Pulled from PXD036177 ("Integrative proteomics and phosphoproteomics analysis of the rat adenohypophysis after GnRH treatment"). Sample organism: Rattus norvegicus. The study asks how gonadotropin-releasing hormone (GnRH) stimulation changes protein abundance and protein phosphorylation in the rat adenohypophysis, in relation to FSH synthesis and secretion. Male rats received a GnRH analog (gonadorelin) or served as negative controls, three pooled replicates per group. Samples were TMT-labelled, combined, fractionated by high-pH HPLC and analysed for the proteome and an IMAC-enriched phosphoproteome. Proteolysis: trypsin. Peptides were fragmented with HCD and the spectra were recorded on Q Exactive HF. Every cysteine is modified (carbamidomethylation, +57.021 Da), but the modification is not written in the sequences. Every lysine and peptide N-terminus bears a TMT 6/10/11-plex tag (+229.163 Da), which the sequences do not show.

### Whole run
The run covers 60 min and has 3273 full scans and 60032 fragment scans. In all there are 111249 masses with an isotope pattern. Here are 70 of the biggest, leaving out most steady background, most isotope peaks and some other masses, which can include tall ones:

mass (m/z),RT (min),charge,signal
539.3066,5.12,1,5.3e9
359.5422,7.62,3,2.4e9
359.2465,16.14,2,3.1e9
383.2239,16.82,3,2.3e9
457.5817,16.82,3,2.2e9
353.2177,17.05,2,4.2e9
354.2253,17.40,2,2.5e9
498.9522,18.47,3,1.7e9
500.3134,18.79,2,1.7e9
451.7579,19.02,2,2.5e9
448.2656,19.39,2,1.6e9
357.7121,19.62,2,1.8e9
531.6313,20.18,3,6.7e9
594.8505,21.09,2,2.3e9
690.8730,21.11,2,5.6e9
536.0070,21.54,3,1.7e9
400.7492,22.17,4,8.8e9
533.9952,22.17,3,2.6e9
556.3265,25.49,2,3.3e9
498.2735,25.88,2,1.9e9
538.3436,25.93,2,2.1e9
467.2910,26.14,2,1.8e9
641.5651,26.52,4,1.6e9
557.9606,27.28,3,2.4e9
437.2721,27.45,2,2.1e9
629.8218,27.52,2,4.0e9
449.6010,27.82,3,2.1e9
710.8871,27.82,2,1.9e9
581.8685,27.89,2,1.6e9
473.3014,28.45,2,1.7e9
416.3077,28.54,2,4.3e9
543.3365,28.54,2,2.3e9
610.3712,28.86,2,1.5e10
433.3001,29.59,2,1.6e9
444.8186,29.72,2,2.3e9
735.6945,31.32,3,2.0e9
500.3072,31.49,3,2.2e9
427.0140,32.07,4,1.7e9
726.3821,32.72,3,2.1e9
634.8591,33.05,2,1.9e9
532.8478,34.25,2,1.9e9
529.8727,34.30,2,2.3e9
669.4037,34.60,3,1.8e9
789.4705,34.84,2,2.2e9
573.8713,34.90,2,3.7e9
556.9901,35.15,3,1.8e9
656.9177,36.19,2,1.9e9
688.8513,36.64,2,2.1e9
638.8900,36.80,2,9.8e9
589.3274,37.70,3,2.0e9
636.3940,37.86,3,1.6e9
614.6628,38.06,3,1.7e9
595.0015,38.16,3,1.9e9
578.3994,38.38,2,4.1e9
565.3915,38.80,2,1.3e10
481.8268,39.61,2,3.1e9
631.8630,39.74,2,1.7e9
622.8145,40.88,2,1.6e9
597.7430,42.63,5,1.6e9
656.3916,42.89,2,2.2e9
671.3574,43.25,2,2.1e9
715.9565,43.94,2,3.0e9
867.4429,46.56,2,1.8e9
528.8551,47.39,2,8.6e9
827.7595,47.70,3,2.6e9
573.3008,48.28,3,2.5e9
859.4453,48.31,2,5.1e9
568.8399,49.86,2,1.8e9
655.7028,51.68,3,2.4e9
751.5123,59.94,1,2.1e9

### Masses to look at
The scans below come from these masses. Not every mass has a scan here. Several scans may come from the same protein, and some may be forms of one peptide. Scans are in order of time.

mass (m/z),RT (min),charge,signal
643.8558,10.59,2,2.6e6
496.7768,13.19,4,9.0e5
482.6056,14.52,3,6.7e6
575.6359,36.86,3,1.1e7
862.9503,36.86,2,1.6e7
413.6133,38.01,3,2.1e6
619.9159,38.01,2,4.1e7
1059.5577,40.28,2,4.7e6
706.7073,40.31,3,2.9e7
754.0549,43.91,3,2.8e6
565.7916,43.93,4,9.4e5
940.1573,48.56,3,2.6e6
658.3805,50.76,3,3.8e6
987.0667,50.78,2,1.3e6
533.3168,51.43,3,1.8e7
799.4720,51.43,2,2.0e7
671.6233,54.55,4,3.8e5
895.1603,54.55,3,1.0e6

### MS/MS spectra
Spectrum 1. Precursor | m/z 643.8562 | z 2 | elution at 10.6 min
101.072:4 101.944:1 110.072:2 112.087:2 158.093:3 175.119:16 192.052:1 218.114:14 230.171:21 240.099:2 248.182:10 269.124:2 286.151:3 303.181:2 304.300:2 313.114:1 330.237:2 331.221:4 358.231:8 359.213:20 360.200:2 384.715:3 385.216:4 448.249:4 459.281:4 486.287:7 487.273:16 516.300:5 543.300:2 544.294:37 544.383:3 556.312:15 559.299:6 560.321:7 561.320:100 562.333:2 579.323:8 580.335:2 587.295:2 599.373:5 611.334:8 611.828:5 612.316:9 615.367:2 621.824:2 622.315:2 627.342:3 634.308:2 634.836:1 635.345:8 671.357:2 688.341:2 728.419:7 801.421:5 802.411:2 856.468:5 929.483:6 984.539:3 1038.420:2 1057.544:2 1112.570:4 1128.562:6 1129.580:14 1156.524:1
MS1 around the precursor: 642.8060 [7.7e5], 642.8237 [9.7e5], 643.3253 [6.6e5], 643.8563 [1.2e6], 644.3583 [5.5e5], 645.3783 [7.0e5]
Proposed peptide: QQLEQQQR
Conf.: 99%
Identified fragments:
| m/z | ion |
|---|---|
| 175.119 | y1 |
| 303.181 | y2 |
| 559.299 | y4 |
| 688.341 | y5 |
| 801.421 | y6 |
| 929.483 | y7 |
| 358.231 | b1 |
| 486.287 | b2 |
| 599.373 | b3 |
| 728.419 | b4 |
| 856.468 | b5 |
| 984.539 | b6 |
| 1112.570 | b7 |
| 158.093 | y1-NH3 |
| 286.151 | y2-NH3 |
| 330.237 | a1 |
| 635.345 | precursor-NH3²⁺ |
| 101.072 | imm. Q |
| 112.087 | imm. R-NH3 |
| 230.171 | cleaved tag |

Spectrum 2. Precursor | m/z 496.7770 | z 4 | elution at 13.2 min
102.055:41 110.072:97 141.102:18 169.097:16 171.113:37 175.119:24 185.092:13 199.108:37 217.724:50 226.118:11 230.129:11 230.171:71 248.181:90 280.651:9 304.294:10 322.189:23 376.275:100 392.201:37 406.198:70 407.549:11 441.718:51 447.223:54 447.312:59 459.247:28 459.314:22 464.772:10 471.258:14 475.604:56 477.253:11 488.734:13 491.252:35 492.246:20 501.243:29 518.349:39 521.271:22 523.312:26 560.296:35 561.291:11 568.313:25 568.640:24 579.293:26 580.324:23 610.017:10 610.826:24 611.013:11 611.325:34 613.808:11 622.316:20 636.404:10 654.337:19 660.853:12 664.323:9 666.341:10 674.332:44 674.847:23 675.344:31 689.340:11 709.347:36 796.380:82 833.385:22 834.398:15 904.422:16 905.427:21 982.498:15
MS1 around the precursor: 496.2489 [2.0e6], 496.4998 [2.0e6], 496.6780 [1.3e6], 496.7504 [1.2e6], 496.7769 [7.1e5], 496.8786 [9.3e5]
Proposed peptide: NHGQRPATEQLM(ox)K
Conf.: 40%
Identified fragments:
| m/z | ion |
|---|---|
| 376.275 | y1 |
| 523.312 | y2 |
| 636.404 | y3 |
| 666.341 | b4 |
| 610.826 | b9²⁺ |
| 407.549 | b9³⁺ |
| 674.847 | b10²⁺ |
| 459.314 | y2-CH4SO |
| 521.271 | b3-NH3 |
| 102.055 | imm. E |
| 110.072 | imm. H |
| 230.171 | cleaved tag |
| 611.325 | b9²⁺ M+1 |
| 675.344 | b10²⁺ M+1 |
Likely interfering peptide: NESGGHAVPAGSETHFR [z=4] - y1 175.119, y2 322.189, y3 459.247, y4 560.296, b5 674.332, y5 689.340, y7 833.385, y8 904.422

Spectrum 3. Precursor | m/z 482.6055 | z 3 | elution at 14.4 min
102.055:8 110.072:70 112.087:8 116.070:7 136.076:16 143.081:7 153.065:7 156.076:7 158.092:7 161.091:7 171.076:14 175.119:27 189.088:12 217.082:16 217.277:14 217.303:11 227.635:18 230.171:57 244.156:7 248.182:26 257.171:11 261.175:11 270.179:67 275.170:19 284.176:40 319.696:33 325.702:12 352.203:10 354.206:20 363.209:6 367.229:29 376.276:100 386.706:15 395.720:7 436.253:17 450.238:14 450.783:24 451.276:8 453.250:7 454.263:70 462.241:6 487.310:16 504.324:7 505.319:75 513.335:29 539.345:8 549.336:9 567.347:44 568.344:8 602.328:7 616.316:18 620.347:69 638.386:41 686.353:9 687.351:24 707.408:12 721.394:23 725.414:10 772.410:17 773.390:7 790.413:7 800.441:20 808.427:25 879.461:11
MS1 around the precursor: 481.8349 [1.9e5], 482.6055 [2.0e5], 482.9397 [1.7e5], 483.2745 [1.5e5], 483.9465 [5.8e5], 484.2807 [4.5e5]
Proposed peptide: HSLASTDEK
Conf.: 99%
Identified fragments:
| m/z | ion |
|---|---|
| 376.276 | y1 |
| 505.319 | y2 |
| 620.347 | y3 |
| 721.394 | y4 |
| 808.427 | y5 |
| 879.461 | y6 |
| 367.229 | b1 |
| 454.263 | b2 |
| 227.635 | b2²⁺ |
| 567.347 | b3 |
| 284.176 | b3²⁺ |
| 638.386 | b4 |
| 319.696 | b4²⁺ |
| 725.414 | b5 |
| 363.209 | b5²⁺ |
| 487.310 | y2-H2O |
| 244.156 | y2-H2O²⁺ |
| 790.413 | y5-H2O |
| 436.253 | b2-H2O |
| 549.336 | b3-H2O |
| 275.170 | b3-H2O²⁺ |
| 707.408 | b5-H2O |
| 354.206 | b5-H2O²⁺ |
| 462.241 | b7-H2O²⁺ |
| 161.091 | int(ST-CO) |
| 171.076 | int(ST-H2O) |
| 189.088 | int(ST) |
| 217.082 | int(TD) |
| 102.055 | imm. E |
| 110.072 | imm. H |
| 230.171 | cleaved tag |

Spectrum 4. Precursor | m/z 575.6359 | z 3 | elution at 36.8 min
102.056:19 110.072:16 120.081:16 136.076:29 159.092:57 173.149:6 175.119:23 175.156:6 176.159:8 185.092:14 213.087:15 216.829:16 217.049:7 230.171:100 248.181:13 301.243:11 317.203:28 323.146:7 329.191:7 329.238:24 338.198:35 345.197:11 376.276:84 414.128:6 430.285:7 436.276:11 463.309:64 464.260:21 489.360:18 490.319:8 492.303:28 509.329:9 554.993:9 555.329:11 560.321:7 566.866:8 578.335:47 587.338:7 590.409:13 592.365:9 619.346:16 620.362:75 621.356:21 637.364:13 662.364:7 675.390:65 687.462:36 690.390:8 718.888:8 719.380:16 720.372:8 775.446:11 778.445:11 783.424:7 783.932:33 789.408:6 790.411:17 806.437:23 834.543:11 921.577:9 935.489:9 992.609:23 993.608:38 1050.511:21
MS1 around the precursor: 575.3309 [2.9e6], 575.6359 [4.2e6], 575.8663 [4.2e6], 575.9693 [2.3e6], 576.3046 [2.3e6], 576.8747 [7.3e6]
Proposed peptide: VYQWEDPDSK
Conf.: 99%
Identified fragments:
| m/z | ion |
|---|---|
| 376.276 | y1 |
| 463.309 | y2 |
| 578.335 | y3 |
| 675.390 | y4 |
| 338.198 | y4²⁺ |
| 790.411 | y5 |
| 329.238 | b1 |
| 492.303 | b2 |
| 620.362 | b3 |
| 806.437 | b4 |
| 935.489 | b5 |
| 1050.511 | b6 |
| 560.321 | y3-H2O |
| 329.191 | y4-H2O²⁺ |
| 789.408 | b4-NH3 |
| 301.243 | a1 |
| 592.365 | a3 |
| 778.445 | a4 |
| 185.092 | int(DP-CO) |
| 213.087 | int(DP) |
| 102.056 | imm. E |
| 136.076 | imm. Y |
| 159.092 | imm. W |
| 230.171 | cleaved tag |

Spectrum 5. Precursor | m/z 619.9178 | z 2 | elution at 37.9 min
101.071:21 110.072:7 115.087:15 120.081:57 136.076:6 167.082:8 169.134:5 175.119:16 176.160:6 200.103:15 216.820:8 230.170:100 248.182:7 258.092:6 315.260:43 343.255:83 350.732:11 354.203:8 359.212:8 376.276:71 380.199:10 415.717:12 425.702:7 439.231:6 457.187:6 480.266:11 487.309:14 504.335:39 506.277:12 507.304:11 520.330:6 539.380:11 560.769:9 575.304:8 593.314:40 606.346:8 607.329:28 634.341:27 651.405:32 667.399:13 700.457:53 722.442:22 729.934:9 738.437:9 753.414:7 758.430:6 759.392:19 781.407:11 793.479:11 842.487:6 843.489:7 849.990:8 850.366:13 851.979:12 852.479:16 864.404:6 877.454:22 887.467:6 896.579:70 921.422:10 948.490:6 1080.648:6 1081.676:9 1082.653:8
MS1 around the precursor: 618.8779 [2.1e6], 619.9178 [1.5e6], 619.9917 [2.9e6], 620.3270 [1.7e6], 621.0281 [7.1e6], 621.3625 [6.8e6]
Proposed peptide: IPVPVQK
Conf.: 75%
Identified fragments:
| m/z | ion |
|---|---|
| 376.276 | y1 |
| 504.335 | y2 |
| 700.457 | y4 |
| 350.732 | y4²⁺ |
| 896.579 | y6 |
| 343.255 | b1 |
| 539.380 | b3 |
| 487.309 | y2-NH3 |
| 315.260 | a1 |
| 101.071 | imm. Q |
| 230.170 | cleaved tag |

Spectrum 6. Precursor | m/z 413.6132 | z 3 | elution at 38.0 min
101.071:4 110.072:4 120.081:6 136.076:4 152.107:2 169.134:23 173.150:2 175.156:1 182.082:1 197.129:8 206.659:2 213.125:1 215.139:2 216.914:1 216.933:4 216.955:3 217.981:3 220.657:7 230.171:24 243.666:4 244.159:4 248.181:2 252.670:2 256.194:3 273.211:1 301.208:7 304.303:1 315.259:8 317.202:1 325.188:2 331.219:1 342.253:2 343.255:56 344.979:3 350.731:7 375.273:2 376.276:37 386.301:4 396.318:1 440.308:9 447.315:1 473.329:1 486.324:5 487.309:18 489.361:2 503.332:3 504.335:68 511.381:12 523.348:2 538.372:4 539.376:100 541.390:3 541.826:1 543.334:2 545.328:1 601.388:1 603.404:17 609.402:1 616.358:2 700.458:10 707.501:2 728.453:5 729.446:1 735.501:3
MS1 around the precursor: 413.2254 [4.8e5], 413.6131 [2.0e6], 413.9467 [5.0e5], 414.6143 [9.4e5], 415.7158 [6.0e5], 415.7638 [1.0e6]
Proposed peptide: IPVPVQK
Conf.: 99%
Identified fragments:
| m/z | ion |
|---|---|
| 376.276 | y1 |
| 504.335 | y2 |
| 252.670 | y2²⁺ |
| 603.404 | y3 |
| 700.458 | y4 |
| 350.731 | y4²⁺ |
| 343.255 | b1 |
| 440.308 | b2 |
| 539.376 | b3 |
| 735.501 | b5 |
| 486.324 | y2-H2O |
| 487.309 | y2-NH3 |
| 244.159 | y2-NH3²⁺ |
| 315.259 | a1 |
| 511.381 | a3 |
| 707.501 | a5 |
| 169.134 | int(PV-CO) |
| 197.129 | int(PV) |
| 325.188 | int(PVQ) |
| 101.071 | imm. Q |
| 230.171 | cleaved tag |

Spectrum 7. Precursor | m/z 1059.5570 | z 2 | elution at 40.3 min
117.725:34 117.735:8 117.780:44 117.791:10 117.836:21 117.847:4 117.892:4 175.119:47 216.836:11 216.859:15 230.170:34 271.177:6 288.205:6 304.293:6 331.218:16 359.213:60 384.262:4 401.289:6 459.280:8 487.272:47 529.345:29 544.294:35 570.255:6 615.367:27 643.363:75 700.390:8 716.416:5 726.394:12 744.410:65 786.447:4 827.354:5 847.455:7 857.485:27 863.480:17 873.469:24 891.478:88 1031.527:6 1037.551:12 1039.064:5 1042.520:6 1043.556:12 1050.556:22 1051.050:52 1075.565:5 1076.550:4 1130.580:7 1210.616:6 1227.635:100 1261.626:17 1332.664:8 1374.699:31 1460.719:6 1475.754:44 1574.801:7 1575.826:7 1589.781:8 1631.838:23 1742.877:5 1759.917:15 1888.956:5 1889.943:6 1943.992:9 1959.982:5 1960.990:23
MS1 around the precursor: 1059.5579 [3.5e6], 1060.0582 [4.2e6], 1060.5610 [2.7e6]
Proposed peptide: EQGVTFPSGEAQEQLIR
Conf.: 99%
Identified fragments:
| m/z | ion |
|---|---|
| 175.119 | y1 |
| 288.205 | y2 |
| 401.289 | y3 |
| 529.345 | y4 |
| 786.447 | y6 |
| 857.485 | y7 |
| 1043.556 | y9 |
| 1130.580 | y10 |
| 1227.635 | y11 |
| 1374.699 | y12 |
| 1475.754 | y13 |
| 1631.838 | y15 |
| 359.213 | b1 |
| 487.272 | b2 |
| 544.294 | b3 |
| 643.363 | b4 |
| 744.410 | b5 |
| 891.478 | b6 |
| 1075.565 | b8 |
| 1261.626 | b10 |
| 1332.664 | b11 |
| 1460.719 | b12 |
| 1589.781 | b13 |
| 1943.992 | b16 |
| 271.177 | y2-NH3 |
| 384.262 | y3-NH3 |
| 1210.616 | y11-NH3 |
| 1742.877 | y16-NH3 |
| 726.394 | b5-H2O |
| 873.469 | b6-H2O |
| 331.218 | a1 |
| 459.280 | a2 |
| 615.367 | a4 |
| 716.416 | a5 |
| 863.480 | a6 |
| 1050.556 | precursor-H2O²⁺ |
| 1051.050 | precursor-NH3²⁺ |
| 570.255 | int(PSGEAQ) |
| 230.170 | cleaved tag |

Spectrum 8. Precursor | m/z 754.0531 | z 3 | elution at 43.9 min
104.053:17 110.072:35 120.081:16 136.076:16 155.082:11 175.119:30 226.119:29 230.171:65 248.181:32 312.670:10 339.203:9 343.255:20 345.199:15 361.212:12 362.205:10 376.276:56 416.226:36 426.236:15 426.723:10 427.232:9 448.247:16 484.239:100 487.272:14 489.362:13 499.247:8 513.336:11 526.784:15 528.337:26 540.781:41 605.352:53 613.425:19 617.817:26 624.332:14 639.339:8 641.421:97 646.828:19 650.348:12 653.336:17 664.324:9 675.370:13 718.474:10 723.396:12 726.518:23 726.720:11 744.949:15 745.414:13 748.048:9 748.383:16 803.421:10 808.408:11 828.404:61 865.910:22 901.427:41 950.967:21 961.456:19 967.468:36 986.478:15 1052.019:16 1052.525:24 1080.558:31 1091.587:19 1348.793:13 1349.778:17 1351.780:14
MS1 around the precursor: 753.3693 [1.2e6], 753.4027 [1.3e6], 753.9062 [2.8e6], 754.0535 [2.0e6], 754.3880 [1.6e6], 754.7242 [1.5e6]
Proposed peptide: LFDHPEVPIPAESESVSR and a sodium ion in place of a proton (+21.982 Da), position not fixed by the fragments
Conf.: 25%
Identified fragments:
| m/z | ion |
|---|---|
| 175.119 | y1 |
| 448.247 | y4 |
| 664.324 | y6 |
| 961.456 | y9 |
| 828.404 | y15²⁺ |
| 343.255 | b1 |
| 605.352 | b3 |
| 650.348 | b9²⁺ |
| 748.048 | precursor-H2O³⁺ |
| 748.383 | precursor-NH3³⁺ |
| 110.072 | imm. H |
| 120.081 | imm. F |
| 230.171 | cleaved tag |

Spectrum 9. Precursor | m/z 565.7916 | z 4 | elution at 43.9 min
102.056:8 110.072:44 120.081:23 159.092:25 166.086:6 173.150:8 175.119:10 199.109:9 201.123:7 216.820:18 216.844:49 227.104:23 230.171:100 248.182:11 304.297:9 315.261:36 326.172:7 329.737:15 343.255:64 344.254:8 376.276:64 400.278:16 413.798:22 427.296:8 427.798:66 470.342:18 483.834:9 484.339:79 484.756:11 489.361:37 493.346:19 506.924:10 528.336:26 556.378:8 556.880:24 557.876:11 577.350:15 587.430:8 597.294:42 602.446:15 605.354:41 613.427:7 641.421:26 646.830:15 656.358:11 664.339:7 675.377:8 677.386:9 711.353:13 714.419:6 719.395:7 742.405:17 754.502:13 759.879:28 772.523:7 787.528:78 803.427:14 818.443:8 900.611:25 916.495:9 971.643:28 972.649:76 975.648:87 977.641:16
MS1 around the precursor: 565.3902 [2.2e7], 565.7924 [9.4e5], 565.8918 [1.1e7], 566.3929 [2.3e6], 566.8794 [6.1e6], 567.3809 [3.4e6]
Proposed peptide: LFDHPEVPIPAESESVSR, carrying a sodium ion in place of a proton (+21.982 Da) at an undetermined site
Conf.: 40%
Identified fragments:
| m/z | ion |
|---|---|
| 175.119 | y1 |
| 664.339 | y6 |
| 597.294 | y11²⁺ |
| 646.830 | y12²⁺ |
| 711.353 | y13²⁺ |
| 759.879 | y14²⁺ |
| 343.255 | b1 |
| 605.354 | b3 |
| 742.405 | b4 |
| 484.756 | b6²⁺ |
| 315.261 | a1 |
| 577.350 | a3 |
| 714.419 | a4 |
| 326.172 | int(PEV) |
| 102.056 | imm. E |
| 110.072 | imm. H |
| 120.081 | imm. F |
| 230.171 | cleaved tag |

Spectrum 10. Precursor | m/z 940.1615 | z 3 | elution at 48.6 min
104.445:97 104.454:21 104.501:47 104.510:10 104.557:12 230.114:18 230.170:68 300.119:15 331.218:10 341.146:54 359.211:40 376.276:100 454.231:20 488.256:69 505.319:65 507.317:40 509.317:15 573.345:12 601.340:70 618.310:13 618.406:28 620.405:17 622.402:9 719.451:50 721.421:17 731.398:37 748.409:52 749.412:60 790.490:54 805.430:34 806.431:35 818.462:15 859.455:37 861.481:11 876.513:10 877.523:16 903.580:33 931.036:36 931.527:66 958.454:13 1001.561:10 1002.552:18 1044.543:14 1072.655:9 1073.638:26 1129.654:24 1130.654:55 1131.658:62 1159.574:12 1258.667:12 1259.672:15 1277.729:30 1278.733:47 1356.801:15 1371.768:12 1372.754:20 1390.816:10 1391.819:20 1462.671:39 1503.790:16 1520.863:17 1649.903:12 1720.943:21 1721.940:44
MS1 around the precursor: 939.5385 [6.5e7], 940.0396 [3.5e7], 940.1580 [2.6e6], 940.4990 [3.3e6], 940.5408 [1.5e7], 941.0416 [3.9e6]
Proposed peptide: EQMIQGQDSSEPDQLLATLEK
Conf.: 99%
Identified fragments:
| m/z | ion |
|---|---|
| 376.276 | y1 |
| 505.319 | y2 |
| 618.406 | y3 |
| 719.451 | y4 |
| 790.490 | y5 |
| 903.580 | y6 |
| 1356.801 | y10 |
| 359.211 | b1 |
| 618.310 | b3 |
| 731.398 | b4 |
| 859.455 | b5 |
| 1044.543 | b7 |
| 1159.574 | b8 |
| 1462.671 | b11 |
| 331.218 | a1 |
| 341.146 | int(PDQ) |
| 454.231 | int(PDQL) |
| 230.170 | cleaved tag |
Likely interfering peptide: EEIFGPVQQIMK [z=2] - b2 488.256, y2 507.317, b3 601.340, y3 620.405, b4 748.409, b5 805.430

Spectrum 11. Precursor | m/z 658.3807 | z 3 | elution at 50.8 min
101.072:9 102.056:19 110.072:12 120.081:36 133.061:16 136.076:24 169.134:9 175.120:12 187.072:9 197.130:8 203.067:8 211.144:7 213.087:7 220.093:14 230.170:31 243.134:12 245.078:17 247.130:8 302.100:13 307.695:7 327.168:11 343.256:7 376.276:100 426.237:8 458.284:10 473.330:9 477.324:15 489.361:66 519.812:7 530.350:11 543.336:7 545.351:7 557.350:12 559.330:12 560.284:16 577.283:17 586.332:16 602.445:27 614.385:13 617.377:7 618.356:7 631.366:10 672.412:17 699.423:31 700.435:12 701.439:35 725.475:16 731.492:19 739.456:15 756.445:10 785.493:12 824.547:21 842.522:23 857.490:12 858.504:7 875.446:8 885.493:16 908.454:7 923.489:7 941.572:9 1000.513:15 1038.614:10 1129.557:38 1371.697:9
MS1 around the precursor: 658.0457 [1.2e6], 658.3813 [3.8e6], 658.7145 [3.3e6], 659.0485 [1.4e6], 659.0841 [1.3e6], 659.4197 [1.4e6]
Proposed peptide: LDQIGEDELELLK
Conf.: 99%
Identified fragments:
| m/z | ion |
|---|---|
| 376.276 | y1 |
| 489.361 | y2 |
| 602.445 | y3 |
| 731.492 | y4 |
| 343.256 | b1 |
| 458.284 | b2 |
| 586.332 | b3 |
| 699.423 | b4 |
| 756.445 | b5 |
| 885.493 | b6 |
| 1000.513 | b7 |
| 1129.557 | b8 |
| 1371.697 | b10 |
| 857.490 | a6 |
| 302.100 | int(GED) |
| 101.072 | imm. Q |
| 102.056 | imm. E |
| 230.170 | cleaved tag |

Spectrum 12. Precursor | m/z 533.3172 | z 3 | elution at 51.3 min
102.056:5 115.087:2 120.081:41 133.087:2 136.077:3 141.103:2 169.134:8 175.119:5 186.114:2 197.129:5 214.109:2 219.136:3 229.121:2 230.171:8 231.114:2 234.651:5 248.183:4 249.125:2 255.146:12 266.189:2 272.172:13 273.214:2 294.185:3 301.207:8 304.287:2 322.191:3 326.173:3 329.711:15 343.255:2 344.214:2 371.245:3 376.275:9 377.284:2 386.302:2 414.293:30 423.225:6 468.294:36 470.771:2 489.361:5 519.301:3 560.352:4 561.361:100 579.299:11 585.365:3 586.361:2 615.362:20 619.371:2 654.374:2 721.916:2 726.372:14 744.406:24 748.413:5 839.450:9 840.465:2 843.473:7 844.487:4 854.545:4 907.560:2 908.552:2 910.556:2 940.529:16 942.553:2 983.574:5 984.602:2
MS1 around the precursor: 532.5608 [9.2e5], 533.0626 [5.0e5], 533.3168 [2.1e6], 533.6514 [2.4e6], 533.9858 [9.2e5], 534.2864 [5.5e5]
Proposed peptide: ALFPPVEFPVPR
Conf.: 99%
Identified fragments:
| m/z | ion |
|---|---|
| 175.119 | y1 |
| 272.172 | y2 |
| 371.245 | y3 |
| 468.294 | y4 |
| 234.651 | y4²⁺ |
| 615.362 | y5 |
| 744.406 | y6 |
| 843.473 | y7 |
| 940.529 | y8 |
| 470.771 | y8²⁺ |
| 301.207 | b1 |
| 414.293 | b2 |
| 561.361 | b3 |
| 983.574 | b7 |
| 255.146 | y2-NH3 |
| 273.214 | a1 |
| 169.134 | int(PV-CO) |
| 197.129 | int(PV) |
| 229.121 | int(VE) |
| 294.185 | int(PPV) |
| 326.173 | int(PVE) |
| 423.225 | int(PPVE) |
| 102.056 | imm. E |
| 120.081 | imm. F |
| 230.171 | cleaved tag |

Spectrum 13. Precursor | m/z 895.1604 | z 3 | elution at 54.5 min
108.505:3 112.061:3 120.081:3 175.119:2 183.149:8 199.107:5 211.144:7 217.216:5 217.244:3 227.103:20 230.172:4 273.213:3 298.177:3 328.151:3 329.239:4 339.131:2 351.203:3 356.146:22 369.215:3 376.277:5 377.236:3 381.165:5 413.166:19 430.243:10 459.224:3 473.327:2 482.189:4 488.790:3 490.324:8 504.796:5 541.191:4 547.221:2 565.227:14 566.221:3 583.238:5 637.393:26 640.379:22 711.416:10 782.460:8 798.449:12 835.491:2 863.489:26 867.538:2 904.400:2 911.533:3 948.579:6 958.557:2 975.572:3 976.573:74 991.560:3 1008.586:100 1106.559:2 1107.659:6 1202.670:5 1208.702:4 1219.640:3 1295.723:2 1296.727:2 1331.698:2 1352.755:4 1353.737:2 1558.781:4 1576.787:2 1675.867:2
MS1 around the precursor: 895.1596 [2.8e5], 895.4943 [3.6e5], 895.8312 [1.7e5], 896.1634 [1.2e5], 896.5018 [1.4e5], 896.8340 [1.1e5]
Proposed peptide: FLFPELPEEGSTVPLSAPLPTGR
Conf.: 99%
Identified fragments:
| m/z | ion |
|---|---|
| 175.119 | y1 |
| 430.243 | y4 |
| 640.379 | y6 |
| 711.416 | y7 |
| 798.449 | y8 |
| 911.533 | y9 |
| 1008.586 | y10 |
| 504.796 | y10²⁺ |
| 1107.659 | y11 |
| 1208.702 | y12 |
| 1295.723 | y13 |
| 1352.755 | y14 |
| 377.236 | b1 |
| 490.324 | b2 |
| 637.393 | b3 |
| 863.489 | b5 |
| 976.573 | b6 |
| 1202.670 | b8 |
| 1675.867 | b13 |
| 991.560 | y10-NH3 |
| 958.557 | b6-H2O |
| 835.491 | a5 |
| 948.579 | a6 |
| 183.149 | int(LP-CO) |
| 199.107 | int(PT) |
| 211.144 | int(LP) |
| 227.103 | int(PE) |
| 298.177 | int(TVP) |
| 356.146 | int(PEE) |
| 369.215 | int(PLSA) |
| 413.166 | int(PEEG) |
| 120.081 | imm. F |
| 230.172 | cleaved tag |
| 1296.727 | y13 M+1 |

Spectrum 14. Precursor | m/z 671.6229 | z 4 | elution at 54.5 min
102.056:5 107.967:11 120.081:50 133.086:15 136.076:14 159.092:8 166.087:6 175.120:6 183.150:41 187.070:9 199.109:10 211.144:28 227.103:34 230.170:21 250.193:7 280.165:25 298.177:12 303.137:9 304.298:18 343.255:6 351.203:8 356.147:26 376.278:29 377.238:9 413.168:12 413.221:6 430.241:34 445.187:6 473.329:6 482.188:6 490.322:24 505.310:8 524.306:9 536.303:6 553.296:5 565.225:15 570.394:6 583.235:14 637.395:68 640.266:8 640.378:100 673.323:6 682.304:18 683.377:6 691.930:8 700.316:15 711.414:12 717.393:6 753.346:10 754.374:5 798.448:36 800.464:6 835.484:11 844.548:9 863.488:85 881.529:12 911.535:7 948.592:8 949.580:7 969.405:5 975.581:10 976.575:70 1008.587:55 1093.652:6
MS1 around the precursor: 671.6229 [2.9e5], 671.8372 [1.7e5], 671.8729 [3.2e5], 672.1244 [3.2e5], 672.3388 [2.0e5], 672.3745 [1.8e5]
Same neutral mass as scan 13, in a different charge state and at about the same time. The peaks in common include scan 13's b6, y1, y4, y6, y7, y8, y9 and y10.
Proposed peptide: FLFPELPEEGSTVPLSAPLPTGR
Conf.: 99%
Identified fragments:
| m/z | ion |
|---|---|
| 175.120 | y1 |
| 430.241 | y4 |
| 640.378 | y6 |
| 711.414 | y7 |
| 798.448 | y8 |
| 911.535 | y9 |
| 1008.587 | y10 |
| 377.238 | b1 |
| 490.322 | b2 |
| 637.395 | b3 |
| 863.488 | b5 |
| 976.575 | b6 |
| 413.221 | y4-NH3 |
| 183.150 | int(LP-CO) |
| 187.070 | int(EG) |
| 199.109 | int(PT) |
| 211.144 | int(LP) |
| 227.103 | int(PE) |
| 280.165 | int(TVP-H2O) |
| 298.177 | int(TVP) |
| 356.147 | int(PEE) |
| 413.168 | int(PEEG) |
| 102.056 | imm. E |
| 120.081 | imm. F |
| 230.170 | cleaved tag |

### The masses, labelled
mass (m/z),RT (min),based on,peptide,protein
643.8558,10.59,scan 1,QQLEQQQR,Tnik
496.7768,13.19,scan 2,NHGQRPATEQLM(ox)K (only a guess),"Tnik, if the peptide is right"
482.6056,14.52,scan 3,HSLASTDEK,Lrp1
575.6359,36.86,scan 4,VYQWEDPDSK,Fasn
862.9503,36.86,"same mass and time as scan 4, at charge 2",VYQWEDPDSK,Fasn
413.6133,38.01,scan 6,IPVPVQK,Prpf38b
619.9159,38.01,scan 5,IPVPVQK (uncertain),"Prpf38b, if the peptide is right"
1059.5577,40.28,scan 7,EQGVTFPSGEAQEQLIR,Fasn
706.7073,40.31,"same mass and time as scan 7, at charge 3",EQGVTFPSGEAQEQLIR,Fasn
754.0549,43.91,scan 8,"LFDHPEVPIPAESESVSR, carrying a sodium ion in place of a proton (+21.982 Da) at an undetermined site (only a guess)","Fasn, if the peptide is right"
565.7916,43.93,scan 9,"LFDHPEVPIPAESESVSR, carrying a sodium ion in place of a proton (+21.982 Da) at an undetermined site (only a guess)","Fasn, if the peptide is right"
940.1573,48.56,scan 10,EQMIQGQDSSEPDQLLATLEK,Ppp6r1
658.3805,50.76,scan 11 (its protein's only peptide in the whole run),LDQIGEDELELLK,Txndc9 (rests on one peptide)
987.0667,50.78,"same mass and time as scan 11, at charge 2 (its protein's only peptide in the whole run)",LDQIGEDELELLK,Txndc9 (rests on one peptide)
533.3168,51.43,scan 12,ALFPPVEFPVPR,Fasn
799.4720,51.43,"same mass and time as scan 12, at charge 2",ALFPPVEFPVPR,Fasn
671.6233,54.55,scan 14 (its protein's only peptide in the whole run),FLFPELPEEGSTVPLSAPLPTGR,Als2 (rests on one peptide)
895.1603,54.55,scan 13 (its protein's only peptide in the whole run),FLFPELPEEGSTVPLSAPLPTGR,Als2 (rests on one peptide)

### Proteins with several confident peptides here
- Scans 4, 7 and 12: 3 peptides of Fatty acid synthase (Fasn, P12785). These scans cover residues 258-274, 814-825 and 958-967 of its 2505 residues. Scans 8 and 9 may belong here too.